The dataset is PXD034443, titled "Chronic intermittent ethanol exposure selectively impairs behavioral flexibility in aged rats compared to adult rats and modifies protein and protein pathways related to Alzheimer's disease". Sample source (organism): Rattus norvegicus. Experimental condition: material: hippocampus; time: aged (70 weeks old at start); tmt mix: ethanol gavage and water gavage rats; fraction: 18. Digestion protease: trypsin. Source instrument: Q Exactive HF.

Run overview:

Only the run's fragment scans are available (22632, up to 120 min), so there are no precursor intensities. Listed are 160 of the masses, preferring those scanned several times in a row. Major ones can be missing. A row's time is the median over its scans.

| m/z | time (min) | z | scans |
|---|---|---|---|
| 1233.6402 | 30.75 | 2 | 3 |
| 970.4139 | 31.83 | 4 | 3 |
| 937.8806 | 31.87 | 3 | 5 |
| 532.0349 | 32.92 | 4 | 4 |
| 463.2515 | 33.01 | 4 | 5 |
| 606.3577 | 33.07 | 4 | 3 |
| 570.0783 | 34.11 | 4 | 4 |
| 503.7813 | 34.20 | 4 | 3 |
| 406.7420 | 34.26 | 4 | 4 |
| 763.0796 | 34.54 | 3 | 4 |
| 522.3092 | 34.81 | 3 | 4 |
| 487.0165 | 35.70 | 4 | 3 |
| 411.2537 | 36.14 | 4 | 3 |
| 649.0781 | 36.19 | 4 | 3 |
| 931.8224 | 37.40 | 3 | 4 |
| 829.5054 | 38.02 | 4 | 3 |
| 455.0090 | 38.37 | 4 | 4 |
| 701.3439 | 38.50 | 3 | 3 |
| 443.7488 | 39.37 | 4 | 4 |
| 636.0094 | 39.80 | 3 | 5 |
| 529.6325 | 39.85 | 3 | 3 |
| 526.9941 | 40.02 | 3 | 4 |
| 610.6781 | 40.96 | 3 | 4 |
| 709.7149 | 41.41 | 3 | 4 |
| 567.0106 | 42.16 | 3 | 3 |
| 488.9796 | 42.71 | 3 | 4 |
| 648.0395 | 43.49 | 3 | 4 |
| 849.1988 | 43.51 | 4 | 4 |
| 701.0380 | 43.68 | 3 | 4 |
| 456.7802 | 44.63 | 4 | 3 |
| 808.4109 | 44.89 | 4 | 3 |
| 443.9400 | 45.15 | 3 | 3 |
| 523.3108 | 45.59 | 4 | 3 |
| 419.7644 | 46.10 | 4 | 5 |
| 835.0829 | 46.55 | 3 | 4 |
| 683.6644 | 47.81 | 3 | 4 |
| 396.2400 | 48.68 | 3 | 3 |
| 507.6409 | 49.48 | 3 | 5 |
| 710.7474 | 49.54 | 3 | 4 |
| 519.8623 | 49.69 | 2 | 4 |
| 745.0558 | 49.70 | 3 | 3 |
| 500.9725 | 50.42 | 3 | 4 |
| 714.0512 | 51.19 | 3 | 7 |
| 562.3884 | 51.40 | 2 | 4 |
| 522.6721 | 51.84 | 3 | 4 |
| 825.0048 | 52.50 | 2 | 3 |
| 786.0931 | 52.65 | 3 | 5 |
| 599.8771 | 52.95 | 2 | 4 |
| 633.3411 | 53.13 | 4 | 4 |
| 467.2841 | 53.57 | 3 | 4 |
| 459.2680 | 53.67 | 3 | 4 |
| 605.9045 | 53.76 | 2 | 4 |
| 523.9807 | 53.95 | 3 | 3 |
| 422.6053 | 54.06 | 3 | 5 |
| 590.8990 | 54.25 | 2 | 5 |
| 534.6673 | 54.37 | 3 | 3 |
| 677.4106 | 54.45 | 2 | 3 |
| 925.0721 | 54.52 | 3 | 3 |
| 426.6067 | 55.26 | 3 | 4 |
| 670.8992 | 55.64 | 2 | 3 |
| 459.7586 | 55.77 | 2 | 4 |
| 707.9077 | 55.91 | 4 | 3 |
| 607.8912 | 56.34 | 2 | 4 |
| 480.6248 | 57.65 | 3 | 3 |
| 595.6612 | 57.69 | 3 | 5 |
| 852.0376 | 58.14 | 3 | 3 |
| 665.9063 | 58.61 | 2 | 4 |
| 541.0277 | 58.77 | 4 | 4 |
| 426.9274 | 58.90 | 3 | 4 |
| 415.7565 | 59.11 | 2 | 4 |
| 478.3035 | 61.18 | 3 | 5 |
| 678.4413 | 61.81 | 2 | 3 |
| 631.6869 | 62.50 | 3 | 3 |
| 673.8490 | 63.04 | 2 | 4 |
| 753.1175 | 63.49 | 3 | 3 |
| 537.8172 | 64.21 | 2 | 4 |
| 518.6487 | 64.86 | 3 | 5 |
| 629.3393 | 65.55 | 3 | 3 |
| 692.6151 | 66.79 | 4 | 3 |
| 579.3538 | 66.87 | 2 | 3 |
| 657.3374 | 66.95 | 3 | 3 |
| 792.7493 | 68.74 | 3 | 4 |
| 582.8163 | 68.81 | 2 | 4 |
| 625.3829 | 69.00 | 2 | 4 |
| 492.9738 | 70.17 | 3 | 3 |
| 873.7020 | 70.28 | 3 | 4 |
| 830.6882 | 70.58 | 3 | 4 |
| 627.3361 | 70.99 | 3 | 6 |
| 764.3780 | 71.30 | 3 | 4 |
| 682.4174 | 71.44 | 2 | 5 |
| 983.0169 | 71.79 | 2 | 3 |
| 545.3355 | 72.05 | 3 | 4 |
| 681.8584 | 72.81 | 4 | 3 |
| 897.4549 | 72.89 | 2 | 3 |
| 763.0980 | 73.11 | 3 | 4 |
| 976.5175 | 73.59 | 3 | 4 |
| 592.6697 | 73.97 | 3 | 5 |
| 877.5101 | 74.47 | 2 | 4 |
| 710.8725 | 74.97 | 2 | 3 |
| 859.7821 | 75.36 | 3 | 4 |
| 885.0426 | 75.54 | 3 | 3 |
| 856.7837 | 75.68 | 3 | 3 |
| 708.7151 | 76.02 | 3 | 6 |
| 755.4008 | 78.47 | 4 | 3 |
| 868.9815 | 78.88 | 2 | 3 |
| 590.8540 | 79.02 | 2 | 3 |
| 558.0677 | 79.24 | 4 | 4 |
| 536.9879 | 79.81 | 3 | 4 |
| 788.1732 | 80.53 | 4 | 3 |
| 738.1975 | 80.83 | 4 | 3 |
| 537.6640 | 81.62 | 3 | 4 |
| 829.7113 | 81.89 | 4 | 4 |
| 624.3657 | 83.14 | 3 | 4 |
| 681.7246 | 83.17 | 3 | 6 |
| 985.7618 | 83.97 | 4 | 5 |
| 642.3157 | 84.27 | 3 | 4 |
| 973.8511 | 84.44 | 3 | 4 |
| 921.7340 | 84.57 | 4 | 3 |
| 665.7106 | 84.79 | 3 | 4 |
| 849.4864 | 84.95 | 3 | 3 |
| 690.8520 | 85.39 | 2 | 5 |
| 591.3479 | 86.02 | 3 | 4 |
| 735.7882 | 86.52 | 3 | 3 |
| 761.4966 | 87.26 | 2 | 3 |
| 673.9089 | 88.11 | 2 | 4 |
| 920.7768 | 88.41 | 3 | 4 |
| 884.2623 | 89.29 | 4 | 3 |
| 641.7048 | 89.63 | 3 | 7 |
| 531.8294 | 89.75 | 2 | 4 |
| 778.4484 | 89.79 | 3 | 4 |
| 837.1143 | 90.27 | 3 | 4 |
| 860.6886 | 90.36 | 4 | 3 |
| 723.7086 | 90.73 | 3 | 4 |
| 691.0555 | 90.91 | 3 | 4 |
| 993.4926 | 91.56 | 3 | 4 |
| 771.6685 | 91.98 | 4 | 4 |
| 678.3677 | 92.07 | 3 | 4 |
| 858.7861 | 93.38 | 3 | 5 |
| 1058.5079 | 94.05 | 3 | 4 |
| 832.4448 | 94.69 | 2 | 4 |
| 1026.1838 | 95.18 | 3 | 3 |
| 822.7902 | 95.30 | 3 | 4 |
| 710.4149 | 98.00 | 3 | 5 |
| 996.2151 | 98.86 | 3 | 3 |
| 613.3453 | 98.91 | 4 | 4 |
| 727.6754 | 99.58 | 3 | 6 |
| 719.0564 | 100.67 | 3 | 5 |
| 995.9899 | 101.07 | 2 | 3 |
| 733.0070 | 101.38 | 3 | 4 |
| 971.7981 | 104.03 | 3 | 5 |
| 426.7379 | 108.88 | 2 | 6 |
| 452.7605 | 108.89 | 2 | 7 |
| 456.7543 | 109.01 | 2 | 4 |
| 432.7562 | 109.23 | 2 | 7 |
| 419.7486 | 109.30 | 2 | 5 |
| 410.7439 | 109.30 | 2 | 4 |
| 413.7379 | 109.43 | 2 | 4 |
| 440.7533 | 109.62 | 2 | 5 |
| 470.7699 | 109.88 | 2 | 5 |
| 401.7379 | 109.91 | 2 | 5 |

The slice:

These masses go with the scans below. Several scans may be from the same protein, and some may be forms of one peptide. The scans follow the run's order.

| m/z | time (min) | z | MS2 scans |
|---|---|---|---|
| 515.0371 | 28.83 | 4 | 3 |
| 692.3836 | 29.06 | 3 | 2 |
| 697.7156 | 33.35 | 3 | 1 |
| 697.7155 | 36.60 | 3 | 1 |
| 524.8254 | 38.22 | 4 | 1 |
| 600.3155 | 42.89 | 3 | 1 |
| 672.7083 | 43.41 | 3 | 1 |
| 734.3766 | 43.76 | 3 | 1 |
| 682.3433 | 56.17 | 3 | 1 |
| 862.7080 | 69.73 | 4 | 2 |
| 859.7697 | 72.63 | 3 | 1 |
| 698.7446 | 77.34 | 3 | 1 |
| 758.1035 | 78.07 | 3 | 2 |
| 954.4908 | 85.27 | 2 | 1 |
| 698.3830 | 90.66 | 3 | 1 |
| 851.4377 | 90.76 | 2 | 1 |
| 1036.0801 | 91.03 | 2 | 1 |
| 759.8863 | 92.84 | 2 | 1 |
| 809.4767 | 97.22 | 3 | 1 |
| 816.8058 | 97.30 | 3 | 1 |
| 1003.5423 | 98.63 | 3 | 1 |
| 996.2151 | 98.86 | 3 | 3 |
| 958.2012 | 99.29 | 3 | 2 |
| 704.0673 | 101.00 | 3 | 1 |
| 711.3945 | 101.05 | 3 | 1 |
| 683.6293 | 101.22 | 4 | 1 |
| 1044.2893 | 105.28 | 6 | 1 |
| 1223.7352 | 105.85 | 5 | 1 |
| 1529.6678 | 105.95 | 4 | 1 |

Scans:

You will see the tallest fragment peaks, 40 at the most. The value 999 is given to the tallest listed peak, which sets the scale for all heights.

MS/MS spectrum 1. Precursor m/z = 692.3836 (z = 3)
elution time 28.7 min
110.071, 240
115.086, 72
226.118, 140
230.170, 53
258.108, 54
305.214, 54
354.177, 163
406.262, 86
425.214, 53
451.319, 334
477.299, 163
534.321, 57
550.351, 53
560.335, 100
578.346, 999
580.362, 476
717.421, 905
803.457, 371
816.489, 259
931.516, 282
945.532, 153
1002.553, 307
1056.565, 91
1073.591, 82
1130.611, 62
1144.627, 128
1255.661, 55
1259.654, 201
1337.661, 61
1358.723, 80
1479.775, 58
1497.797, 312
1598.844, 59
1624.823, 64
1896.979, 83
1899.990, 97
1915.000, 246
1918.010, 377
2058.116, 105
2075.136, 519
Fragment assignments: 451.319 -> y1 +K[+304.2071], 580.362 -> y2 +E, 717.421 -> y3 +H, 816.489 -> y4 +V, 945.532 -> y5 +E, 1073.591 -> y6 +Q, 1144.627 -> y7 +A, 1497.797 -> y10 +PQQ, 1598.844 -> y11 +T, 406.262 -> b1 +[+304.2071]-T, 477.299 -> b2 +A, 578.346 -> b3 +T, 803.457 -> b5 +PQ, 931.516 -> b6 +Q, 1002.553 -> b7 +A, 1130.611 -> b8 +Q, 1259.654 -> b9 +E, 1358.723 -> b10 +V, 1624.823 -> b12 +HE, 1056.565 -> y6-17, 1255.661 -> y8-17, 1479.775 -> y10-18, 560.335 -> b3-18, 550.351 -> a3, 2075.136 -> precursor, 226.118 -> internal-PQ, 258.108 -> internal-QE, 354.177 -> internal-PQQ, 425.214 -> internal-PQQA, 110.071 -> imm(H), 305.214 -> intact tag
ID: [+304.2071]-TATPQQAQEVHEK[+304.2071]
Reliability: firm, 99%

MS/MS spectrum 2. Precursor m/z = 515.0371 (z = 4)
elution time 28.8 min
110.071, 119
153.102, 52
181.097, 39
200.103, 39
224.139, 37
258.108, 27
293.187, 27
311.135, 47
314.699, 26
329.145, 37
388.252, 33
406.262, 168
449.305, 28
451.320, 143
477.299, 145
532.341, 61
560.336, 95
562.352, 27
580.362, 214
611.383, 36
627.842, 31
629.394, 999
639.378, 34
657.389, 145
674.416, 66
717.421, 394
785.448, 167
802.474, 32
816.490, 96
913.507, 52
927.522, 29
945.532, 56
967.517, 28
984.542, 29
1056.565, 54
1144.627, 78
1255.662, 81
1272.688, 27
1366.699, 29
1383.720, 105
Against scan 1, the neutral mass is about 18.01 Da lighter. The peaks in common include that scan's b1, b2, y1, y2, y3, y4, y5 and y7. Moved by the same mass: scan 1's b3 to 560.336, b5 to 785.448, b6 to 913.507, b7 to 984.542.
Fragment assignments: 451.320 -> y1 +K[+304.2071], 580.362 -> y2 +E, 717.421 -> y3 +H, 816.490 -> y4 +V, 945.532 -> y5 +E, 1144.627 -> y7 +AQ, 1272.688 -> y8 +Q, 406.262 -> b1 +[+304.2071]-T, 477.299 -> b2 +A, 560.336 -> b3 +T[-18.0106], 657.389 -> b4 +P, 785.448 -> b5 +Q, 913.507 -> b6 +Q, 984.542 -> b7 +A, 562.352 -> y2-18, 927.522 -> y5-18, 1056.565 -> y6-17, 1255.662 -> y8-17, 627.842 -> y8-18^2, 1383.720 -> y9-17, 639.378 -> b4-18, 967.517 -> b7-17, 449.305 -> a2, 532.341 -> a3, 629.394 -> a4, 153.102 -> internal-T[-18.0106]P-28, 181.097 -> internal-T[-18.0106]P, 200.103 -> internal-QA, 258.108 -> internal-QE, 311.135 -> internal-AQE-18, 329.145 -> internal-AQE, 110.071 -> imm(H)
ID: [+304.2071]-TAT[-18.0106]PQQAQEVHEK[+304.2071]
Reliability: good, 90%

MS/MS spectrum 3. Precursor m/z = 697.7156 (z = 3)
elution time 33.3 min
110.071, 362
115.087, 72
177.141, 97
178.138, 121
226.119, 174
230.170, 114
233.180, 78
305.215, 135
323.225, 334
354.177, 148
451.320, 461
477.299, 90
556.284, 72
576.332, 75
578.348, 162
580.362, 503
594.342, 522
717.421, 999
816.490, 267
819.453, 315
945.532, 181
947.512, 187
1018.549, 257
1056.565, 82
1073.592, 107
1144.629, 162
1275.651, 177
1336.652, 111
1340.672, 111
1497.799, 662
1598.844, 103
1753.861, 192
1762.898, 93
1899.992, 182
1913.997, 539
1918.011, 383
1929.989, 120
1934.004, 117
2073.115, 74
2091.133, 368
Fragment assignments: 451.320 -> y1 +K[+304.2071], 580.362 -> y2 +E, 717.421 -> y3 +H, 816.490 -> y4 +V, 945.532 -> y5 +E, 1073.592 -> y6 +Q, 1144.629 -> y7 +A, 477.299 -> b2 +[+304.2071]-TA, 578.348 -> b3 +T, 819.453 -> b5 +P[+15.9949]Q, 947.512 -> b6 +Q, 1018.549 -> b7 +A, 1275.651 -> b9 +QE, 1056.565 -> y6-17, 2091.133 -> precursor, 110.071 -> imm(H), 305.215 -> intact tag
ID: [+304.2071]-TATP[+15.9949]QQAQEVHEK[+304.2071]
Reliability: speculative, 30%

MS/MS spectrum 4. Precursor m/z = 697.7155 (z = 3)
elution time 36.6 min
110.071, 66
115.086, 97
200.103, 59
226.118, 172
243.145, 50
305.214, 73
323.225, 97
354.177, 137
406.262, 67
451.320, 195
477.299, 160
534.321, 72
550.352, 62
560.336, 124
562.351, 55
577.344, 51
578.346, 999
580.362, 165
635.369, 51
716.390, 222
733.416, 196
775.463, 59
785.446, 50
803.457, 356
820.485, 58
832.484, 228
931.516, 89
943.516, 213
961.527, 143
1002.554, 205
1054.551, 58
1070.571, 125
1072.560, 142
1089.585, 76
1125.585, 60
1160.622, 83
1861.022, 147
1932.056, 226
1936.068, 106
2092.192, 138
Compared with scan 1, the neutral mass is about 16.00 Da heavier. Recurring here: scan 1's b1, b2, b3, b5, b6, b7, y1 and y2. Shifted by that mass: scan 1's y3 to 733.416, y4 to 832.484, y5 to 961.527, y6 to 1089.585, y7 to 1160.622.
Fragment assignments: 451.320 -> y1 +K[+304.2071], 580.362 -> y2 +E, 733.416 -> y3 +H[+15.9949], 832.484 -> y4 +V, 961.527 -> y5 +E, 1089.585 -> y6 +Q, 1160.622 -> y7 +A, 406.262 -> b1 +[+304.2071]-T, 477.299 -> b2 +A, 578.346 -> b3 +T, 803.457 -> b5 +PQ, 931.516 -> b6 +Q, 1002.554 -> b7 +A, 562.351 -> y2-18, 716.390 -> y3-17, 943.516 -> y5-18, 1072.560 -> y6-17, 560.336 -> b3-18, 785.446 -> b5-18, 550.352 -> a3, 775.463 -> a5, 200.103 -> internal-QA, 226.118 -> internal-PQ, 354.177 -> internal-PQQ, 110.071 -> imm(H), 305.214 -> intact tag
ID: [+304.2071]-TATPQQAQEVH[+15.9949]EK[+304.2071]
Reliability: good, 90%

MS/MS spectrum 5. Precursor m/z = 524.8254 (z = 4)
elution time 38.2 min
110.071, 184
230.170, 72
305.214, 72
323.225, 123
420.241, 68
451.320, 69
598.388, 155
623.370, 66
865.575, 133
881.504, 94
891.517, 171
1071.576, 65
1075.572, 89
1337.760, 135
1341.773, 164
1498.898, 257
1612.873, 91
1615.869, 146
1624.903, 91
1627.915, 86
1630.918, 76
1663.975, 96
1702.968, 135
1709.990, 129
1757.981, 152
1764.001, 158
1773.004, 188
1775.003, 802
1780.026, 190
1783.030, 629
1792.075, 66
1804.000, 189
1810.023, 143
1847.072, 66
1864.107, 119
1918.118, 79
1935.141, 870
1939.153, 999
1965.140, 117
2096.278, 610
Fragment assignments: 451.320 -> y1 +K[+304.2071], 598.388 -> y2 +F, 881.504 -> y5 +PAD, 865.575 -> b2 +[+304.2071]-K[+304.2071]Q, 1498.898 -> b8, 2096.278 -> precursor, 305.214 -> intact tag
ID: [+304.2071]-K[+304.2071]QPPRPADFK[+304.2071]
Reliability: good, 90%

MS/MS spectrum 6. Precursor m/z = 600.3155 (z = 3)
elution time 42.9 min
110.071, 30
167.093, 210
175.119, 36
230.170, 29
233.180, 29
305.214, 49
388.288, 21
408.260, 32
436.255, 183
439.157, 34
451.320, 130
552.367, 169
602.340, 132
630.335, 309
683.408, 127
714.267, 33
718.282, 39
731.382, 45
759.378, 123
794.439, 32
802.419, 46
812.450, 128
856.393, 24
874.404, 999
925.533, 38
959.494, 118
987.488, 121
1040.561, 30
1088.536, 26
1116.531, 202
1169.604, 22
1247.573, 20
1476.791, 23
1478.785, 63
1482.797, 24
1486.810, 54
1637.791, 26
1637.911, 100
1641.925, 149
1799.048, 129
Fragment assignments: 451.320 -> y1 +K[+304.2071], 552.367 -> y2 +T, 683.408 -> y3 +M, 812.450 -> y4 +E, 925.533 -> y5 +I, 1040.561 -> y6 +D, 1169.604 -> y7 +E, 436.255 -> b1 +[+304.2071]-M, 630.335 -> b2 +H[+57.0215], 759.378 -> b3 +E, 874.404 -> b4 +D, 987.488 -> b5 +I, 1116.531 -> b6 +E, 1247.573 -> b7 +M, 794.439 -> y4-18, 856.393 -> b4-18, 408.260 -> a1, 602.340 -> a2, 731.382 -> a3, 959.494 -> a5, 1088.536 -> a6, 439.157 -> internal-H[+57.0215]ED, 110.071 -> imm(H), 305.214 -> intact tag
ID: [+304.2071]-MH[+57.0215]EDIEMTK[+304.2071]
Reliability: good, 90%

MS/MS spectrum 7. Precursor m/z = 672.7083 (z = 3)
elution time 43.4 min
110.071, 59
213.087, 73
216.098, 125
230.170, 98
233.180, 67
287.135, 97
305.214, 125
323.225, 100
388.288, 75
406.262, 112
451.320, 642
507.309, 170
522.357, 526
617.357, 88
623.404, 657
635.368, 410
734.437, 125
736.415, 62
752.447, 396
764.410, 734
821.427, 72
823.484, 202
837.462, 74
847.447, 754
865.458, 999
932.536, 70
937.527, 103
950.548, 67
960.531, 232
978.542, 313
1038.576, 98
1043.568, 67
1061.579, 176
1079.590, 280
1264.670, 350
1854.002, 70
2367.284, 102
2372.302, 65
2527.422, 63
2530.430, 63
Fragment assignments: 451.320 -> y1 +K[+304.2071], 522.357 -> y2 +A, 623.404 -> y3 +T, 752.447 -> y4 +E, 823.484 -> y5 +A, 937.527 -> y6 +N, 1038.576 -> y7 +T, 406.262 -> b1 +[+304.2071]-T, 507.309 -> b2 +T, 635.368 -> b3 +Q, 764.410 -> b4 +E, 865.458 -> b5 +T, 978.542 -> b6 +I, 1079.590 -> b7 +T, 1264.670 -> b9 +NA, 734.437 -> y4-18, 617.357 -> b3-18, 847.447 -> b5-18, 960.531 -> b6-18, 1061.579 -> b7-18, 736.415 -> a4, 837.462 -> a5, 950.548 -> a6, 216.098 -> internal-TN, 287.135 -> internal-TNA, 305.214 -> intact tag
ID: [+304.2071]-TTQETITNAETAK[+304.2071]
Reliability: firm, 99%

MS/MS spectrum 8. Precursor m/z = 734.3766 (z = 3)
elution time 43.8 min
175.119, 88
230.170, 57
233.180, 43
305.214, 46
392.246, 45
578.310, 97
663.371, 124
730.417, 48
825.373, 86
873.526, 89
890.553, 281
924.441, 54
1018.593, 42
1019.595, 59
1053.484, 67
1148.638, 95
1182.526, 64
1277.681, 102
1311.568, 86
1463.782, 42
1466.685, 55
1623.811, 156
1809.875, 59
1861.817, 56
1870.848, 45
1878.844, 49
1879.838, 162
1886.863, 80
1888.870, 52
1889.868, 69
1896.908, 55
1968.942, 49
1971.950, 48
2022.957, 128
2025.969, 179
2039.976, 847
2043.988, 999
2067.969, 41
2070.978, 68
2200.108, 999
Fragment assignments: 175.119 -> y1 +R, 890.553 -> y4 +PWK[+304.2071], 1019.595 -> y5 +E, 1148.638 -> y6 +E, 1277.681 -> y7 +E, 1463.782 -> y9 +SV, 1623.811 -> y10 +C[+57.0215], 1809.875 -> y12 +AD, 392.246 -> b1 +[+304.2071]-S, 578.310 -> b3 +AD, 825.373 -> b5 +C[+57.0215]S, 924.441 -> b6 +V, 1053.484 -> b7 +E, 1182.526 -> b8 +E, 1311.568 -> b9 +E, 873.526 -> y4-17, 305.214 -> intact tag
ID: [+304.2071]-SADC[+57.0215]SVEEEPWK[+304.2071]R
Reliability: firm, 99%

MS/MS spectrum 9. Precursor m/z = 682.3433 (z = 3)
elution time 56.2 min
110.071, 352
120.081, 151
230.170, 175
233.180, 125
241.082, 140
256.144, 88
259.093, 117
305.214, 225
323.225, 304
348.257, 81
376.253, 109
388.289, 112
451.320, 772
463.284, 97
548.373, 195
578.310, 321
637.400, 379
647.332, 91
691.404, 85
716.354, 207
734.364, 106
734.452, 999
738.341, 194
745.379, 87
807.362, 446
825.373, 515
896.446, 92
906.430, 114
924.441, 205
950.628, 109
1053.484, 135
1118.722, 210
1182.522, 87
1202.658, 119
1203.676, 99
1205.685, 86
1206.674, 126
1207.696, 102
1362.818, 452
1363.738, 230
Relative to scan 8, the neutral mass is about 156.10 Da lighter. Shared peaks include that scan's b3, b5, b6, b7 and b8. Moved by the same mass: scan 8's y4 to 734.452 (y3 here).
Fragment assignments: 451.320 -> y1 +K[+304.2071], 637.400 -> y2 +W, 734.452 -> y3 +P, 734.364 -> y9^2, 463.284 -> b2 +[+304.2071]-SA, 578.310 -> b3 +D, 738.341 -> b4 +C[+57.0215], 825.373 -> b5 +S, 924.441 -> b6 +V, 1053.484 -> b7 +E, 1182.522 -> b8 +E, 807.362 -> b5-18, 906.430 -> b6-18, 896.446 -> a6, 241.082 -> internal-EE-18, 259.093 -> internal-EE, 305.214 -> intact tag
ID: [+304.2071]-SADC[+57.0215]SVEEEPWK[+304.2071]
Reliability: firm, 99%

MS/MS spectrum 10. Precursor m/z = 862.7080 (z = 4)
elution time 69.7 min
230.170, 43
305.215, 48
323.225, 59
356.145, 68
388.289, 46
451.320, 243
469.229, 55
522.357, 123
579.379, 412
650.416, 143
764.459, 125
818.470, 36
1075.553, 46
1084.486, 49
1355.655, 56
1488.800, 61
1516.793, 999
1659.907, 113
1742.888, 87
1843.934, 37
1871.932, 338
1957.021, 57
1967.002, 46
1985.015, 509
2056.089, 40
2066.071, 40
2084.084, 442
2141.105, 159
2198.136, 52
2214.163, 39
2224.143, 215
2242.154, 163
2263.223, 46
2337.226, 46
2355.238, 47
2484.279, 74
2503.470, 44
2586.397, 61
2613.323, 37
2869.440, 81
Fragment assignments: 451.320 -> y1 +K[+304.2071], 522.357 -> y2 +A, 579.379 -> y3 +G, 650.416 -> y4 +A, 764.459 -> y5 +N, 1084.486 -> b7, 1516.793 -> b8 +K[+304.2071], 1742.888 -> b10 +PE, 1871.932 -> b11 +E, 1985.015 -> b12 +L, 2084.084 -> b13 +V, 2141.105 -> b14 +G, 2242.154 -> b15 +T, 2355.238 -> b16 +L, 2484.279 -> b17 +E, 2613.323 -> b18 +E, 2869.440 -> b21 +ANA, 818.470 -> y6-17, 1967.002 -> b12-18, 2066.071 -> b13-18, 2224.143 -> b15-18, 2337.226 -> b16-18, 1488.800 -> a8, 1843.934 -> a11, 1957.021 -> a12, 2056.089 -> a13, 2214.163 -> a15, 356.145 -> internal-PEE, 469.229 -> internal-PEEL, 305.215 -> intact tag
ID: [+304.2071]-NTC[+57.0215]SSTEK[+304.2071]PEELVGTLEEANAGAK[+304.2071]
Reliability: firm, 99%

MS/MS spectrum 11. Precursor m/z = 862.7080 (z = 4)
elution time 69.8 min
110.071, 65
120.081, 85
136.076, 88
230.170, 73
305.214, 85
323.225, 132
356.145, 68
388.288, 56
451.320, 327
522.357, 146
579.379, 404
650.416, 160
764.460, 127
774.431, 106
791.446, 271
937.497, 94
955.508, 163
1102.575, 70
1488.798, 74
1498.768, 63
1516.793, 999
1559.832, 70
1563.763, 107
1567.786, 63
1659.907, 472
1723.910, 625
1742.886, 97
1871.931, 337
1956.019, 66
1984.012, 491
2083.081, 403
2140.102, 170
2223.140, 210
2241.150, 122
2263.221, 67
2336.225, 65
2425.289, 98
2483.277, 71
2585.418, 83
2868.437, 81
The same precursor as scan 10 and at about the same time. Shared peaks include that scan's b8, b10, b11, y1, y2, y3, y4 and y5.
Fragment assignments: 451.320 -> y1 +K[+304.2071], 522.357 -> y2 +A, 579.379 -> y3 +G, 650.416 -> y4 +A, 764.460 -> y5 +N, 1516.793 -> b8, 1742.886 -> b10 +PE, 1871.931 -> b11 +E, 1488.798 -> a8, 356.145 -> internal-PEE, 305.214 -> intact tag
ID: [+304.2071]-NTC[+57.0215]SSTEK[+304.2071]PEELVGTLEEANAGAK[+304.2071]
Reliability: good, 90%

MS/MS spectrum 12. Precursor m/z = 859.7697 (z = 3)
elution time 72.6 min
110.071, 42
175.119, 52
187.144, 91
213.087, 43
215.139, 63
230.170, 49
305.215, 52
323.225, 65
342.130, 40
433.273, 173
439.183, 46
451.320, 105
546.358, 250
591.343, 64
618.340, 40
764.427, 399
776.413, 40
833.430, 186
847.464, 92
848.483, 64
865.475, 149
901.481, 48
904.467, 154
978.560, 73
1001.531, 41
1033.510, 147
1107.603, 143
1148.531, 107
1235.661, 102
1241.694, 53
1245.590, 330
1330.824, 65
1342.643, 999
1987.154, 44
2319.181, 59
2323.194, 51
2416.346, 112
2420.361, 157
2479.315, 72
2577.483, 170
Fragment assignments: 175.119 -> y1 +R, 618.340 -> y5, 776.413 -> y7 +SA, 833.430 -> y8 +G, 904.467 -> y9 +A, 1033.510 -> y10 +E, 1148.531 -> y11 +D, 1245.590 -> y12 +P, 1342.643 -> y13 +P, 433.273 -> b1 +[+304.2071]-Q, 546.358 -> b2 +I, 764.427 -> b3 +W[+31.9898], 865.475 -> b4 +T, 978.560 -> b5 +L, 1107.603 -> b6 +E, 1235.661 -> b7 +Q, 847.464 -> b4-18, 187.144 -> internal-TL-28, 213.087 -> internal-PD, 215.139 -> internal-TL, 342.130 -> internal-PDE, 439.183 -> internal-PPDE, 305.215 -> intact tag
ID: [+304.2071]-QIW[+31.9898]TLEQPPDEAGSAAVC[+57.0215]LR
Reliability: good, 90%

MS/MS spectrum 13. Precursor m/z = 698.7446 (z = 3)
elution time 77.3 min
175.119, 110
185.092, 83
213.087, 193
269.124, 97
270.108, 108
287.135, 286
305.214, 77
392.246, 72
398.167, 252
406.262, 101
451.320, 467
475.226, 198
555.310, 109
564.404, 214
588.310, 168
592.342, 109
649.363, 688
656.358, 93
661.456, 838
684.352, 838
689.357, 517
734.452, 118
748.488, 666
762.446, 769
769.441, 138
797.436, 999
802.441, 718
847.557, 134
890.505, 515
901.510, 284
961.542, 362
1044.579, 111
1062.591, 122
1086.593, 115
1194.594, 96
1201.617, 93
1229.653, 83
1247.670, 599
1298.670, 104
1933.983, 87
Fragment assignments: 451.320 -> y1 +K[+304.2071], 564.404 -> y2 +L, 661.456 -> y3 +P, 748.488 -> y4 +S, 847.557 -> y5 +V, 406.262 -> b1 +[+304.2071]-T, 592.342 -> b2 +W, 649.363 -> b3 +G, 762.446 -> b4 +L, 890.505 -> b5 +Q, 961.542 -> b6 +A, 1062.591 -> b7 +T, 1247.670 -> b9 +NA, 1044.579 -> b7-18, 1229.653 -> b9-18, 734.452 -> a4, 185.092 -> internal-SP, 269.124 -> internal-ATN-18, 287.135 -> internal-ATN, 305.214 -> intact tag
ID: [+304.2071]-TWGLQATNAVSPLK[+304.2071]
Reliability: firm, 99%

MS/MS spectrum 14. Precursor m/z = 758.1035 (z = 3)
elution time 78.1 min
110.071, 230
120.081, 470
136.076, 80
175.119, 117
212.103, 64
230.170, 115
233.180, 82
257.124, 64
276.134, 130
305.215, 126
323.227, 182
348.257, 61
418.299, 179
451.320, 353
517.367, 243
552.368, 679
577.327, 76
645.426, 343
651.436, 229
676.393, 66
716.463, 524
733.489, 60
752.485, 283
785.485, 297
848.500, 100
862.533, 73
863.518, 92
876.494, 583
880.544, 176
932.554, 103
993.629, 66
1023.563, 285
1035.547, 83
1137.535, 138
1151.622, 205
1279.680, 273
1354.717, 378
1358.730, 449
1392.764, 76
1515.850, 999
Fragment assignments: 451.320 -> y1 +K[+304.2071], 552.368 -> y2 +T, 651.436 -> y3 +V, 752.485 -> y4 +T, 880.544 -> y5 +Q, 993.629 -> y6 +I, 418.299 -> b1 +[+304.2071]-L, 517.367 -> b2 +V, 645.426 -> b3 +Q, 716.463 -> b4 +A, 876.494 -> b5 +C[+57.0215], 1023.563 -> b6 +F, 1151.622 -> b7 +Q, 1279.680 -> b8 +Q, 1392.764 -> b9 +I, 862.533 -> y5-18, 863.518 -> y5-17, 848.500 -> a5, 257.124 -> internal-QQ, 276.134 -> internal-FQ, 120.081 -> imm(F), 305.215 -> intact tag
ID: [+304.2071]-LVQAC[+57.0215]FQQIQTVTK[+304.2071]
Reliability: firm, 99%

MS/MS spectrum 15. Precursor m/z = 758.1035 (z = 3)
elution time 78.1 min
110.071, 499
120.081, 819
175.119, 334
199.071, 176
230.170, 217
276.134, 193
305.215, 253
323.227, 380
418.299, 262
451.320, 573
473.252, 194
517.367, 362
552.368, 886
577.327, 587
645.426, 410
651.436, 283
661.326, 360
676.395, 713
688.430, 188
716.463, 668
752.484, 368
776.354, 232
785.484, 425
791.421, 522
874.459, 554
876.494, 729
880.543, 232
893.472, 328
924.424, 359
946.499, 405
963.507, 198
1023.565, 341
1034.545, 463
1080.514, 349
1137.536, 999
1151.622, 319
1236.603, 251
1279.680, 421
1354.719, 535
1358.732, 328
The same precursor as scan 14 and at about the same time. The peaks in common include scan 14's b6, b7, b8, y1, y2, y3, y4 and y5.
Fragment assignments: 451.320 -> y1 +K[+304.2071], 552.368 -> y2 +T, 651.436 -> y3 +V, 752.484 -> y4 +T, 880.543 -> y5 +Q, 418.299 -> b1 +[+304.2071]-L, 517.367 -> b2 +V, 645.426 -> b3 +Q, 716.463 -> b4 +A, 876.494 -> b5 +C[+57.0215], 1023.565 -> b6 +F, 1151.622 -> b7 +Q, 1279.680 -> b8 +Q, 120.081 -> imm(F), 305.215 -> intact tag
ID: [+304.2071]-LVQAC[+57.0215]FQQIQTVTK[+304.2071]
Reliability: firm, 99%

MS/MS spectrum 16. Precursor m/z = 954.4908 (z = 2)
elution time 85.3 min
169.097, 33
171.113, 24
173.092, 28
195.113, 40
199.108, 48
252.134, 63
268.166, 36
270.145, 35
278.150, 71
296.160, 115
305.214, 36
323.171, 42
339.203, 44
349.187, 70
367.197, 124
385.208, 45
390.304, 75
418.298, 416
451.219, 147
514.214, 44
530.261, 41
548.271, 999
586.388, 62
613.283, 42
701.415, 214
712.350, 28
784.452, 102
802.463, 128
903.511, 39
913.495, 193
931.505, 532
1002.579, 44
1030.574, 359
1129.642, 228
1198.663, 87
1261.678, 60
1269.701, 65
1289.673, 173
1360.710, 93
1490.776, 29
Fragment assignments: 451.219 -> y4, 548.271 -> y5 +P, 418.298 -> b1 +[+304.2071]-L, 586.388 -> b3 +PA, 701.415 -> b4 +D, 802.463 -> b5 +T, 931.505 -> b6 +E, 1030.574 -> b7 +V, 1129.642 -> b8 +V, 1289.673 -> b9 +C[+57.0215], 1360.710 -> b10 +A, 530.261 -> y5-18, 784.452 -> b5-18, 913.495 -> b6-18, 390.304 -> a1, 903.511 -> a6, 1002.579 -> a7, 1261.678 -> a9, 169.097 -> internal-PA, 171.113 -> internal-PT-28, 173.092 -> internal-TA, 195.113 -> internal-PP, 199.108 -> internal-PT, 252.134 -> internal-PTA-18, 270.145 -> internal-PTA, 278.150 -> internal-PPT-18, 296.160 -> internal-PPT, 367.197 -> internal-APPT, 514.214 -> internal-PADTE, 613.283 -> internal-PADTEV, 305.214 -> intact tag
ID: [+304.2071]-LPADTEVVC[+57.0215]APPTAY
Reliability: firm, 99%

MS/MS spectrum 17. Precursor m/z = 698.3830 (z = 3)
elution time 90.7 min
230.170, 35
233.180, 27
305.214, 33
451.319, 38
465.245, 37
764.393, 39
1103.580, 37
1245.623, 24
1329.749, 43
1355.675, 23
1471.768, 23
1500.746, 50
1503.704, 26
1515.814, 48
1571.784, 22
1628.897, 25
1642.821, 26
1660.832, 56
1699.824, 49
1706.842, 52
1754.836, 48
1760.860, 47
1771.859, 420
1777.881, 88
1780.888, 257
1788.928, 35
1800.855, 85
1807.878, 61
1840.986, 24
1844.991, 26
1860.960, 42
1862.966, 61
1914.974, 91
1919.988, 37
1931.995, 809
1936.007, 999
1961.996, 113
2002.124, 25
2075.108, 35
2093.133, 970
Fragment assignments: nothing assigned
ID: no peptide assigned

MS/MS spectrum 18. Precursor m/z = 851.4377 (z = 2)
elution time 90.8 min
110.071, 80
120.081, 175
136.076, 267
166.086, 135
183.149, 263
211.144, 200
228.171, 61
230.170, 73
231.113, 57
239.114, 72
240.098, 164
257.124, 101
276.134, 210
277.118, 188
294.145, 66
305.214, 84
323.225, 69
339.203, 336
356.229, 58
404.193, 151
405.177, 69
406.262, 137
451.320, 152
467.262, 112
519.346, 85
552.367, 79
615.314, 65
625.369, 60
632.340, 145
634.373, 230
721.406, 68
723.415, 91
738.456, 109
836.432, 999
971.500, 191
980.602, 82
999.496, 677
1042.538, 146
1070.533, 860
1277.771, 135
Fragment assignments: 166.086 -> y1 +F, 294.145 -> y2 +Q, 632.340 -> y5 +PLQ, 406.262 -> b1 +[+304.2071]-T, 519.346 -> b2 +L, 634.373 -> b3 +D, 721.406 -> b4 +S, 836.432 -> b5 +D, 999.496 -> b6 +Y, 1070.533 -> b7 +A, 276.134 -> y2-18, 277.118 -> y2-17, 404.193 -> y3-18, 405.177 -> y3-17, 615.314 -> y5-17, 971.500 -> a6, 1042.538 -> a7, 183.149 -> internal-PL-28, 211.144 -> internal-PL, 257.124 -> internal-QQ, 339.203 -> internal-PLQ, 467.262 -> internal-PLQQ, 120.081 -> imm(F), 136.076 -> imm(Y), 305.214 -> intact tag
ID: [+304.2071]-TLDSDYAPLQQF
Reliability: firm, 99%

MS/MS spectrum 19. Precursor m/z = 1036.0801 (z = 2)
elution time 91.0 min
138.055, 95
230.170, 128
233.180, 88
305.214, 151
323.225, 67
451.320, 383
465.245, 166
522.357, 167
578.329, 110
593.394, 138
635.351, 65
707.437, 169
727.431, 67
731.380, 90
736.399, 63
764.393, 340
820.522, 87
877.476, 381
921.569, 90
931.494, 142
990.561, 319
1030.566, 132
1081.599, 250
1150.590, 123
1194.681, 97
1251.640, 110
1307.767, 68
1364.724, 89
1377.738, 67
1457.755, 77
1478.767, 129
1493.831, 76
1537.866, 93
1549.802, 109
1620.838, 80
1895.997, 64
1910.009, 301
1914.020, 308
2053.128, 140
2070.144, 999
Fragment assignments: 451.320 -> y1 +K[+304.2071], 522.357 -> y2 +A, 593.394 -> y3 +A, 707.437 -> y4 +N, 820.522 -> y5 +L, 921.569 -> y6 +T, 1081.599 -> y7 +C[+57.0215], 1194.681 -> y8 +I, 1307.767 -> y9 +L, 1493.831 -> y11 +GE, 465.245 -> b1 +[+304.2071]-C[+57.0215], 578.329 -> b2 +L, 635.351 -> b3 +G, 764.393 -> b4 +E, 877.476 -> b5 +L, 990.561 -> b6 +I, 1150.590 -> b7 +C[+57.0215], 1251.640 -> b8 +T, 1364.724 -> b9 +L, 1478.767 -> b10 +N, 1549.802 -> b11 +A, 1620.838 -> b12 +A, 736.399 -> a4, 305.214 -> intact tag
ID: [+304.2071]-C[+57.0215]LGELIC[+57.0215]TLNAAK[+304.2071]
Reliability: firm, 99%

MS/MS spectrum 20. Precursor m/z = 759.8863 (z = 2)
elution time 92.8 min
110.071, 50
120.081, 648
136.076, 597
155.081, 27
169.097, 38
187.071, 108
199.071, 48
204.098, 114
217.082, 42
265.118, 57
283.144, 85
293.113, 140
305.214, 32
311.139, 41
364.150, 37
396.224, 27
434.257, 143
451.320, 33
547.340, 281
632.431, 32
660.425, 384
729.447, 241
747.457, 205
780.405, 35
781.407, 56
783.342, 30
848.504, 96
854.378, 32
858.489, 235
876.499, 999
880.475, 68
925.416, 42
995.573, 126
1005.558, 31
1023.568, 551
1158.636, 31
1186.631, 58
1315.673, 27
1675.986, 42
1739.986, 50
Fragment assignments: 204.098 -> y2 +AN, 434.257 -> b1 +[+304.2071]-E, 547.340 -> b2 +L, 660.425 -> b3 +L, 747.457 -> b4 +S, 876.499 -> b5 +E, 1023.568 -> b6 +F, 1186.631 -> b7 +Y, 1315.673 -> b8 +E, 187.071 -> y2-17, 729.447 -> b4-18, 858.489 -> b5-18, 1005.558 -> b6-18, 632.431 -> a3, 848.504 -> a5, 995.573 -> a6, 1158.636 -> a7, 199.071 -> internal-SE-18, 217.082 -> internal-SE, 265.118 -> internal-YE-28, 283.144 -> internal-FY-28, 293.113 -> internal-YE, 311.139 -> internal-FY, 364.150 -> internal-SEF, 120.081 -> imm(F), 136.076 -> imm(Y), 305.214 -> intact tag
ID: [+304.2071]-ELLSEFYEAN
Reliability: firm, 99%

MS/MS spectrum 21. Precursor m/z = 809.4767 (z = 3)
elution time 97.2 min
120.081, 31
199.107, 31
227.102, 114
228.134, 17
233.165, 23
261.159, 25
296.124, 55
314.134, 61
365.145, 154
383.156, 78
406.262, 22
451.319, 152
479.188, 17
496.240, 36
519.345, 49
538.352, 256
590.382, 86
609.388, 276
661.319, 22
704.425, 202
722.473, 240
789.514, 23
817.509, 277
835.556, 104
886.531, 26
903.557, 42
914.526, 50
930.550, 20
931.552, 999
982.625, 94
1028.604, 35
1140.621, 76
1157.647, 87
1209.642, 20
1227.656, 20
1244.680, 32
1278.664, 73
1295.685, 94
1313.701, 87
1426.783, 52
Fragment assignments: 451.319 -> y1 +K[+304.2071], 538.352 -> y2 +S, 609.388 -> y3 +A, 722.473 -> y4 +I, 835.556 -> y5 +I, 982.625 -> y6 +F, 406.262 -> b1 +[+304.2071]-T, 519.345 -> b2 +L, 590.382 -> b3 +A, 704.425 -> b4 +N, 817.509 -> b5 +L, 931.552 -> b6 +N, 1028.604 -> b7 +P, 1157.647 -> b8 +E, 1244.680 -> b9 +S, 914.526 -> b6-17, 1140.621 -> b8-17, 1227.656 -> b9-17, 1313.701 -> b10-18, 1426.783 -> b11-18, 789.514 -> a5, 903.557 -> a6, 199.107 -> internal-PE-28, 227.102 -> internal-PE, 228.134 -> internal-NL, 233.165 -> internal-LF-28, 261.159 -> internal-LF, 296.124 -> internal-PES-18, 314.134 -> internal-PES, 661.319 -> internal-PESSLF, 120.081 -> imm(F)
ID: [+304.2071]-TLANLNPESSLFIIASK[+304.2071]
Reliability: firm, 99%

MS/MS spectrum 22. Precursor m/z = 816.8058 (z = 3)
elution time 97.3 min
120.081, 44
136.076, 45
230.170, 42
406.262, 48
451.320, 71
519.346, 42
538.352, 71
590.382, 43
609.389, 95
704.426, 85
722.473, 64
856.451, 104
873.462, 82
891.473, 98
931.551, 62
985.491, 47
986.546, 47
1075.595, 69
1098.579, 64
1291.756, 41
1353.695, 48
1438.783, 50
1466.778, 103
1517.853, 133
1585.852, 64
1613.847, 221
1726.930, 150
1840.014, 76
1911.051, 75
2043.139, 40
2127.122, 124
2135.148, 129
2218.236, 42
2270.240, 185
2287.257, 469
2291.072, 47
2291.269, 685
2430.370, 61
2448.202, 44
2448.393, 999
Compared with scan 21, the neutral mass is about 21.99 Da heavier. Shared peaks include scan 21's b2, b3, b4, b6, y1, y2, y3 and y4.
Fragment assignments: 451.320 -> y1 +K[+304.2071], 538.352 -> y2 +S, 609.389 -> y3 +A, 722.473 -> y4 +I, 1517.853 -> y11, 2043.139 -> y16, 406.262 -> b1 +[+304.2071]-T, 519.346 -> b2 +L, 590.382 -> b3 +A, 704.426 -> b4 +N, 931.551 -> b6 +LN, 1353.695 -> b10, 1466.778 -> b11 +L, 1613.847 -> b12 +F, 1726.930 -> b13 +I, 1840.014 -> b14 +I, 1911.051 -> b15 +A, 1438.783 -> a11, 1585.852 -> a12, 2448.393 -> precursor, 120.081 -> imm(F)
ID: [+304.2071]-TLANLNPESSLFIIASK[+304.2071] with a sodium ion in place of a proton (+21.982 Da) (unlocalised)
Reliability: good, 90%

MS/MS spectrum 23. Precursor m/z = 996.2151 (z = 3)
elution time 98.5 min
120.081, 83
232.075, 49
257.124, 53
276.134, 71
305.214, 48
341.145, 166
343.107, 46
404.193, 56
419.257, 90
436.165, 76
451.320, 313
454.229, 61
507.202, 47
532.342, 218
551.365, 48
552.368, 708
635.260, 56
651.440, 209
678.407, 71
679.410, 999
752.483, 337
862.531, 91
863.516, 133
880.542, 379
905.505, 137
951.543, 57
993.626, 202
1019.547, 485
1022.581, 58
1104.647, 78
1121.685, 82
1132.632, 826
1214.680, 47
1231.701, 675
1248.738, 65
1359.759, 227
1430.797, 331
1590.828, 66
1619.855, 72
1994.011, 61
Compared with scan 14, this peptide measures about 714.33 Da heavier. Recurring here: that scan's y1, y2, y3, y4, y5 and y6. Shifted by that mass: scan 14's b1 to 1132.632 (b7 here), b2 to 1231.701 (b8 here), b3 to 1359.759 (b9 here), b4 to 1430.797 (b10 here), b5 to 1590.828 (b11 here).
Fragment assignments: 451.320 -> y1 +K[+304.2071], 552.368 -> y2 +T, 651.440 -> y3 +V, 752.483 -> y4 +T, 880.542 -> y5 +Q, 993.626 -> y6 +I, 1121.685 -> y7 +Q, 419.257 -> b1 +[+304.2071]-N, 532.342 -> b2 +L, 679.410 -> b3 +F, 905.505 -> b5 +PE, 1019.547 -> b6 +N, 1132.632 -> b7 +L, 1231.701 -> b8 +V, 1359.759 -> b9 +Q, 1430.797 -> b10 +A, 1590.828 -> b11 +C[+57.0215], 1994.011 -> b14 +FQQ, 862.531 -> y5-18, 863.516 -> y5-17, 1214.680 -> b8-17, 232.075 -> internal-AC[+57.0215], 257.124 -> internal-QQ, 276.134 -> internal-FQ, 341.145 -> internal-PEN, 404.193 -> internal-FQQ, 436.165 -> internal-C[+57.0215]FQ, 454.229 -> internal-PENL, 507.202 -> internal-QAC[+57.0215]F, 120.081 -> imm(F), 305.214 -> intact tag
ID: [+304.2071]-NLFPENLVQAC[+57.0215]FQQIQTVTK[+304.2071]
Reliability: firm, 99%

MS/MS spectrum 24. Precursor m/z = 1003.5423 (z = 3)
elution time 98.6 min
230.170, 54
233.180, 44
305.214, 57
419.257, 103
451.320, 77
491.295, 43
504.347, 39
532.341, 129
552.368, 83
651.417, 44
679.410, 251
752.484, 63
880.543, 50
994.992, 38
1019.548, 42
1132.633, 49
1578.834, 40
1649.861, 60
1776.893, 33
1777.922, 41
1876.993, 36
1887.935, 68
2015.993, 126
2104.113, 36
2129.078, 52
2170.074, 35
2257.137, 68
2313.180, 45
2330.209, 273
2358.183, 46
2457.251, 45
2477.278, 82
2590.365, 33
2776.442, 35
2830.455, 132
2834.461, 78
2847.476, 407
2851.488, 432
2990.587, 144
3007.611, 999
Fragment assignments: nothing assigned
ID: not identified

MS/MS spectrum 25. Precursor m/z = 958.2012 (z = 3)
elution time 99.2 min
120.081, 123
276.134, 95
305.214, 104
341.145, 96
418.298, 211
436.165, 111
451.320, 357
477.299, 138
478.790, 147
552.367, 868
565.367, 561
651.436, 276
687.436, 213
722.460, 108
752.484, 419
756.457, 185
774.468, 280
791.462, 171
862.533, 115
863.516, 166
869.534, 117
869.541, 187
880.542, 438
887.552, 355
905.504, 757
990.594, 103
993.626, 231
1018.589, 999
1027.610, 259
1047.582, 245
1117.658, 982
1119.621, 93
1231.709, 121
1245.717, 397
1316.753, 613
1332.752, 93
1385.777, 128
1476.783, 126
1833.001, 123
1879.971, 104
Against scan 23, this peptide measures about 114.04 Da lighter. Shared peaks include that scan's y1, y2, y3, y4, y5 and y6. Shifted by that mass: scan 23's b2 to 418.298 (b1 here), b3 to 565.367 (b2 here), b5 to 791.462 (b4 here), b6 to 905.504 (b5 here), b7 to 1018.589 (b6 here).
Fragment assignments: 451.320 -> y1 +K[+304.2071], 552.367 -> y2 +T, 651.436 -> y3 +V, 752.484 -> y4 +T, 880.542 -> y5 +Q, 993.626 -> y6 +I, 418.298 -> b1 +[+304.2071]-L, 565.367 -> b2 +F, 791.462 -> b4 +PE, 905.504 -> b5 +N, 1018.589 -> b6 +L, 1117.658 -> b7 +V, 1245.717 -> b8 +Q, 1316.753 -> b9 +A, 1476.783 -> b10 +C[+57.0215], 1879.971 -> b13 +FQQ, 862.533 -> y5-18, 863.516 -> y5-17, 990.594 -> a6, 276.134 -> internal-FQ, 341.145 -> internal-PEN, 436.165 -> internal-C[+57.0215]FQ, 120.081 -> imm(F), 305.214 -> intact tag
ID: [+304.2071]-LFPENLVQAC[+57.0215]FQQIQTVTK[+304.2071]
Reliability: firm, 99%

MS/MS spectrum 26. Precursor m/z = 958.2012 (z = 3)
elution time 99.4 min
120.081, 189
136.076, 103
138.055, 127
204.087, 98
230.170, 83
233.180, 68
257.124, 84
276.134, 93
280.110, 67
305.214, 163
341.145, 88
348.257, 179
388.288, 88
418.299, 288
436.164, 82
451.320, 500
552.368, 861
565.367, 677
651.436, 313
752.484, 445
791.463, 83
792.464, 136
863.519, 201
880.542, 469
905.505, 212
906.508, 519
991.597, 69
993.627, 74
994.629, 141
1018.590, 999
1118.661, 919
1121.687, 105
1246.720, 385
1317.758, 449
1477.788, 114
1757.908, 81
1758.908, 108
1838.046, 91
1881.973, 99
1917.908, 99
The same precursor as scan 25 and at about the same time. Recurring here: that scan's b5, b6, y1, y2, y3, y4, y5 and y6.
Fragment assignments: 451.320 -> y1 +K[+304.2071], 552.368 -> y2 +T, 651.436 -> y3 +V, 752.484 -> y4 +T, 880.542 -> y5 +Q, 993.627 -> y6 +I, 1121.687 -> y7 +Q, 418.299 -> b1 +[+304.2071]-L, 565.367 -> b2 +F, 791.463 -> b4 +PE, 905.505 -> b5 +N, 1018.590 -> b6 +L, 863.519 -> y5-17, 257.124 -> internal-QQ, 276.134 -> internal-FQ, 341.145 -> internal-PEN, 436.164 -> internal-C[+57.0215]FQ, 120.081 -> imm(F), 305.214 -> intact tag
ID: [+304.2071]-LFPENLVQAC[+57.0215]FQQIQTVTK[+304.2071]
Reliability: firm, 99%

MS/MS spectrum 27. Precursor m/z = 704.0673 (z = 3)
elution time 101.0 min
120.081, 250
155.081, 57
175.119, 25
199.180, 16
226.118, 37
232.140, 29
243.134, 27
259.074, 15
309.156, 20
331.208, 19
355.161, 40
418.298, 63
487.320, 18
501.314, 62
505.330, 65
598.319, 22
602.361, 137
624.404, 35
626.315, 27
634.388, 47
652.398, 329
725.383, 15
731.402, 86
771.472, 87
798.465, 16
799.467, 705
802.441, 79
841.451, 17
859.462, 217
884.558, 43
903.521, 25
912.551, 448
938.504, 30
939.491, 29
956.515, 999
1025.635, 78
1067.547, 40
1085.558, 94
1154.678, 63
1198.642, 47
Fragment assignments: 175.119 -> y1 +R, 232.140 -> y2 +G, 331.208 -> y3 +V, 501.314 -> y5 +GL, 602.361 -> y6 +T, 731.402 -> y7 +E, 802.441 -> y8 +A, 859.462 -> y9 +G, 956.515 -> y10 +P, 1085.558 -> y11 +E, 1198.642 -> y12 +L, 418.298 -> b1 +[+304.2071]-L, 505.330 -> b2 +S, 652.398 -> b3 +F, 799.467 -> b4 +F, 912.551 -> b5 +L, 1025.635 -> b6 +L, 1154.678 -> b7 +E, 841.451 -> y9-18, 938.504 -> y10-18, 939.491 -> y10-17, 1067.547 -> y11-18, 487.320 -> b2-18, 634.388 -> b3-18, 624.404 -> a3, 771.472 -> a4, 884.558 -> a5, 155.081 -> internal-PG, 226.118 -> internal-PGA, 243.134 -> internal-LE, 355.161 -> internal-EPGA, 120.081 -> imm(F)
ID: [+304.2071]-LSFFLLEPGAETGLVGR
Reliability: firm, 99%

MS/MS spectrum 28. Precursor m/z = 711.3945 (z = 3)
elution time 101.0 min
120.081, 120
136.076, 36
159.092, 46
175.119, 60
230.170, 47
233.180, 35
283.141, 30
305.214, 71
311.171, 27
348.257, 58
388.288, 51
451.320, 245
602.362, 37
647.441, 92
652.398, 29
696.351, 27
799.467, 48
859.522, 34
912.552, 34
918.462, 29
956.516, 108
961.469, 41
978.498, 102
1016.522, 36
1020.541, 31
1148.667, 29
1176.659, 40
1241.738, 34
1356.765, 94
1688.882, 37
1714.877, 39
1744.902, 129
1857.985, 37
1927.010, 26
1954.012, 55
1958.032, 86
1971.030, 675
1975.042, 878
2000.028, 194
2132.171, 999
Fragment assignments: 175.119 -> y1 +R, 602.362 -> y6, 956.516 -> y10, 1714.877 -> y16, 652.398 -> b3 +[+304.2071]-LSF, 799.467 -> b4 +F, 912.552 -> b5 +L, 1176.659 -> b7 +LE[+21.9819], 1688.882 -> b13, 1148.667 -> a7, 2132.171 -> precursor, 120.081 -> imm(F), 305.214 -> intact tag
ID: [+304.2071]-LSFFLLEPGAETGLVGR + a sodium ion in place of a proton (+21.982 Da) (site open)
Reliability: tentative, 40%

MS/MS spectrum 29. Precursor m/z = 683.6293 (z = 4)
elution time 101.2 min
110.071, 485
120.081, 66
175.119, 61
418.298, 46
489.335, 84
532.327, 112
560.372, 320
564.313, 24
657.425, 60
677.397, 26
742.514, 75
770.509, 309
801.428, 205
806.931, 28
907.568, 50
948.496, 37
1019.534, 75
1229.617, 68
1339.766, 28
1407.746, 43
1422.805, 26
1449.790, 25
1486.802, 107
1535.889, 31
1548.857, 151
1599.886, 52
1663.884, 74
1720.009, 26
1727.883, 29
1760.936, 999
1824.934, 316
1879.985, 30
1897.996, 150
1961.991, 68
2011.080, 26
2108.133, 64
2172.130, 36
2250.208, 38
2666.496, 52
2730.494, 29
Fragment assignments: 175.119 -> y1 +R, 532.327 -> y4 +ILM, 801.428 -> y7 +PGD, 948.496 -> y8 +F, 1019.534 -> y9 +A, 1727.883 -> y15, 1824.934 -> y16 +P, 1961.991 -> y17 +H, 2172.130 -> y19 +PI, 418.298 -> b1 +[+304.2071]-L, 489.335 -> b2 +A, 560.372 -> b3 +A, 657.425 -> b4 +P, 770.509 -> b5 +I, 907.568 -> b6 +H, 1339.766 -> b10, 1486.802 -> b11 +M[+15.9949], 1599.886 -> b12 +L, 1663.884 -> y15-64, 1760.936 -> y16-64, 1897.996 -> y17-64, 2011.080 -> y18-64, 2108.133 -> y19-64, 2250.208 -> y21-64, 1422.805 -> b11-64, 1535.889 -> b12-64, 1720.009 -> b14-64, 742.514 -> a5, 110.071 -> imm(H), 120.081 -> imm(F)
ID: [+304.2071]-LAAPIHPDVVM[+15.9949]LIAFPGDILMR plus a sodium ion in place of a proton (+21.982 Da), site not determined
Reliability: good, 90%

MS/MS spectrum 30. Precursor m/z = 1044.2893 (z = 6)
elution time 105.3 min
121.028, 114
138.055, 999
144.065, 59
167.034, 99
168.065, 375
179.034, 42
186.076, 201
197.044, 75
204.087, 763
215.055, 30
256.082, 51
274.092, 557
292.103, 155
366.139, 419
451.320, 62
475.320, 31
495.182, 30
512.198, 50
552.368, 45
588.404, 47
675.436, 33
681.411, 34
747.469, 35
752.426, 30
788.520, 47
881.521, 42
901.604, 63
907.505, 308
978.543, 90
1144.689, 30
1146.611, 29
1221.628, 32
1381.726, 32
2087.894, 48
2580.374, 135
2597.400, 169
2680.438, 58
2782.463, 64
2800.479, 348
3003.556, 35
Fragment assignments: 451.320 -> y1 +K[+304.2071], 552.368 -> y2 +T, 681.411 -> y3 +E, 907.505 -> y5 +PE, 978.543 -> y6 +A, 1221.628 -> y8 +NE, 475.320 -> b2 +[+304.2071]-AV, 588.404 -> b3 +I, 675.436 -> b4 +S, 788.520 -> b5 +L, 901.604 -> b6 +L, 1144.689 -> b8 +NE, 138.055 -> HexNAc fragment oxonium, 144.065 -> HexNAc fragment oxonium, 168.065 -> HexNAc-2H2O oxonium, 186.076 -> HexNAc-H2O oxonium, 204.087 -> HexNAc oxonium, 274.092 -> NeuAc-H2O oxonium, 292.103 -> NeuAc oxonium, 366.139 -> HexHexNAc oxonium, 512.198 -> HexHexNAcFuc oxonium, 2597.400 -> Y0, 2800.479 -> Y1, 3003.556 -> Y2
ID: [+304.2071]-AVISLLN[+3663.2856]ETMNEAPEETK[+304.2071]
Reliability: good, 90%

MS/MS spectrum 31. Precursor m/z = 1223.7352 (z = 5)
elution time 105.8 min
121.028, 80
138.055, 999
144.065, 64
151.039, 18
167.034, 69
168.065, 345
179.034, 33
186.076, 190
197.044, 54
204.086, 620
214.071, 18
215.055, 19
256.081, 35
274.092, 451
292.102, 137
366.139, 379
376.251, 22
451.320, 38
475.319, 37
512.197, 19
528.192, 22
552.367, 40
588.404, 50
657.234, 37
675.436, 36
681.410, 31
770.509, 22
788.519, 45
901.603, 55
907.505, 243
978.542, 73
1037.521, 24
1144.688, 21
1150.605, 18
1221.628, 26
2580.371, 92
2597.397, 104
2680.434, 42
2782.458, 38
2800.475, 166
Fragment assignments: 451.320 -> y1 +K[+304.2071], 552.367 -> y2 +T, 681.410 -> y3 +E, 907.505 -> y5 +PE, 978.542 -> y6 +A, 1221.628 -> y8 +NE, 376.251 -> b1 +[+304.2071]-A, 475.319 -> b2 +V, 588.404 -> b3 +I, 675.436 -> b4 +S, 788.519 -> b5 +L, 901.603 -> b6 +L, 1144.688 -> b8 +NE, 770.509 -> b5-18, 138.055 -> HexNAc fragment oxonium, 144.065 -> HexNAc fragment oxonium, 168.065 -> HexNAc-2H2O oxonium, 186.076 -> HexNAc-H2O oxonium, 204.086 -> HexNAc oxonium, 274.092 -> NeuAc-H2O oxonium, 292.102 -> NeuAc oxonium, 366.139 -> HexHexNAc oxonium, 528.192 -> Hex2HexNAc oxonium, 657.234 -> HexHexNAcNeuAc oxonium, 2597.397 -> Y0, 2800.475 -> Y1
ID: [+304.2071]-AVISLLNETMNEAPEETK[+304.2071], glycosylated (about 3517 Da of glycan, composition uncertain)
Reliability: good, 90%

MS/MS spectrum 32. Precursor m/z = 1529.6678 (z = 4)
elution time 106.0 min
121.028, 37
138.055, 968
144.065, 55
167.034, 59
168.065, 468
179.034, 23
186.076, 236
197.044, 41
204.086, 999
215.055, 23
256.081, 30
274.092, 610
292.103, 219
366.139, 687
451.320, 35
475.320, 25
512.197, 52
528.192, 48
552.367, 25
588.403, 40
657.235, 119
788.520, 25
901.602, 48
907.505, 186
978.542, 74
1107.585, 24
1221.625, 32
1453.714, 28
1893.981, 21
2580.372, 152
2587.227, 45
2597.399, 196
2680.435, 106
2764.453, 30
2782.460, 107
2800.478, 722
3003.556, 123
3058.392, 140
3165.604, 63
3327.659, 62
Fragment assignments: 451.320 -> y1 +K[+304.2071], 552.367 -> y2 +T, 907.505 -> y5 +PEE, 978.542 -> y6 +A, 1107.585 -> y7 +E, 1221.625 -> y8 +N, 1453.714 -> y10 +TM, 475.320 -> b2 +[+304.2071]-AV, 588.403 -> b3 +I, 788.520 -> b5 +SL, 901.602 -> b6 +L, 138.055 -> HexNAc fragment oxonium, 144.065 -> HexNAc fragment oxonium, 168.065 -> HexNAc-2H2O oxonium, 186.076 -> HexNAc-H2O oxonium, 204.086 -> HexNAc oxonium, 274.092 -> NeuAc-H2O oxonium, 292.103 -> NeuAc oxonium, 366.139 -> HexHexNAc oxonium, 512.197 -> HexHexNAcFuc oxonium, 528.192 -> Hex2HexNAc oxonium, 657.235 -> HexHexNAcNeuAc oxonium, 2597.399 -> Y0, 2800.478 -> Y1, 3003.556 -> Y2, 3165.604 -> Y3, 3327.659 -> Y4
ID: [+304.2071]-AVISLLNETMNEAPEETK[+304.2071], glycosylated (about 3518 Da of glycan, composition uncertain)
Reliability: good, 90%

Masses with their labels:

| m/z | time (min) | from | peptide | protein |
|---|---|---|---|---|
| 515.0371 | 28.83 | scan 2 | [+304.2071]-TAT[-18.0106]PQQAQEVHEK[+304.2071] | Tpi1 |
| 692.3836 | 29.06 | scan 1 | [+304.2071]-TATPQQAQEVHEK[+304.2071] | Tpi1 |
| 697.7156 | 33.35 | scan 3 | [+304.2071]-TATP[+15.9949]QQAQEVHEK[+304.2071] (only a guess) | Tpi1, if the peptide is right |
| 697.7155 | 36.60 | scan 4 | [+304.2071]-TATPQQAQEVH[+15.9949]EK[+304.2071] | Tpi1 |
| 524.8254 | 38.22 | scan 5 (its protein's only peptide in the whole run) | [+304.2071]-K[+304.2071]QPPRPADFK[+304.2071] | Rab12 (rests on one peptide) |
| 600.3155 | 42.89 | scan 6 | [+304.2071]-MH[+57.0215]EDIEMTK[+304.2071] | Slc1a2 |
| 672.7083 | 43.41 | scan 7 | [+304.2071]-TTQETITNAETAK[+304.2071] | Gpi |
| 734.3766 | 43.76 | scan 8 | [+304.2071]-SADC[+57.0215]SVEEEPWK[+304.2071]R | Slc1a2 |
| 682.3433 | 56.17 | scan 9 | [+304.2071]-SADC[+57.0215]SVEEEPWK[+304.2071] | Slc1a2 |
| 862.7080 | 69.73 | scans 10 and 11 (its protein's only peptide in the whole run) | [+304.2071]-NTC[+57.0215]SSTEK[+304.2071]PEELVGTLEEANAGAK[+304.2071] | Rcsd1 (rests on one peptide) |
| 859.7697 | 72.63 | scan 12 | [+304.2071]-QIW[+31.9898]TLEQPPDEAGSAAVC[+57.0215]LR | Fscn1 |
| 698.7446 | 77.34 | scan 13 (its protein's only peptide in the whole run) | [+304.2071]-TWGLQATNAVSPLK[+304.2071] | Coq6 (rests on one peptide) |
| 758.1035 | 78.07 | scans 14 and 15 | [+304.2071]-LVQAC[+57.0215]FQQIQTVTK[+304.2071] | Slc1a2 |
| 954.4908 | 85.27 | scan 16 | [+304.2071]-LPADTEVVC[+57.0215]APPTAY | Tpi1 |
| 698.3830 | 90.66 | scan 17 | unassigned | - |
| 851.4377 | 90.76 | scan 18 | [+304.2071]-TLDSDYAPLQQF | Rufy3 |
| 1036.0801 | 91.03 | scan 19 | [+304.2071]-C[+57.0215]LGELIC[+57.0215]TLNAAK[+304.2071] | Tpi1 |
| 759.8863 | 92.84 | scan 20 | [+304.2071]-ELLSEFYEAN | Rufy3 |
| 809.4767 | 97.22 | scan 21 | [+304.2071]-TLANLNPESSLFIIASK[+304.2071] | Gpi |
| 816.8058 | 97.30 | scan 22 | [+304.2071]-TLANLNPESSLFIIASK[+304.2071] plus a sodium ion in place of a proton (+21.982 Da), site not determined | Gpi |
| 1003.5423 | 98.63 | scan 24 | unassigned | - |
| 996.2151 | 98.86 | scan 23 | [+304.2071]-NLFPENLVQAC[+57.0215]FQQIQTVTK[+304.2071] | Slc1a2 |
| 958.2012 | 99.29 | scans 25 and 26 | [+304.2071]-LFPENLVQAC[+57.0215]FQQIQTVTK[+304.2071] | Slc1a2 |
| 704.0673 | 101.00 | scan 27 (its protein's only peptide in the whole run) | [+304.2071]-LSFFLLEPGAETGLVGR | Pcdhgc3 (rests on one peptide) |
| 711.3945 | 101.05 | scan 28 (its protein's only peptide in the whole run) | [+304.2071]-LSFFLLEPGAETGLVGR, carrying a sodium ion in place of a proton (+21.982 Da) at an undetermined site (only a guess) | Pcdhgc3, if the peptide is right (rests on one peptide) |
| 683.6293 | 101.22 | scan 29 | [+304.2071]-LAAPIHPDVVM[+15.9949]LIAFPGDILMR plus a sodium ion in place of a proton (+21.982 Da), site not determined | Slc1a2 |
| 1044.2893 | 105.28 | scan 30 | [+304.2071]-AVISLLN[+3663.2856]ETMNEAPEETK[+304.2071] | Slc1a2 |
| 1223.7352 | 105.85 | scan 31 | [+304.2071]-AVISLLNETMNEAPEETK[+304.2071] plus an N-glycan near 3517 Da; its composition is open | Slc1a2 |
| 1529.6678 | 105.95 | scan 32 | [+304.2071]-AVISLLNETMNEAPEETK[+304.2071] carrying about 3518 Da of N-glycan of unsettled composition | Slc1a2 |

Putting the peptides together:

- Scans 1, 2, 4, 16 and 19: 3 peptides of Triosephosphate isomerase (Tpi1, P48500). These scans cover residues 21-48 and 176-188 of its 249 residues. Scan 3 may belong here too.
- Scans 6, 8, 9, 14, 15, 23, 25, 26, 29, 30, 31 and 32: 8 peptides of Excitatory amino acid transporter 2 (Slc1a2, P31596). These scans cover residues 66-87, 174-193, 209-226, 509-517 and 559-571 of its 573 residues.
- Scans 7, 21 and 22: 2 peptides of Glucose-6-phosphate isomerase (Gpi, Q6P6V0). These scans cover residues 195-211 and 214-226 of its 558 residues.
- Scans 18 and 20: 2 peptides of Protein RUFY3 (Rufy3, Q5FVJ0). These scans cover residues 93-104 and 188-197 of its 469 residues.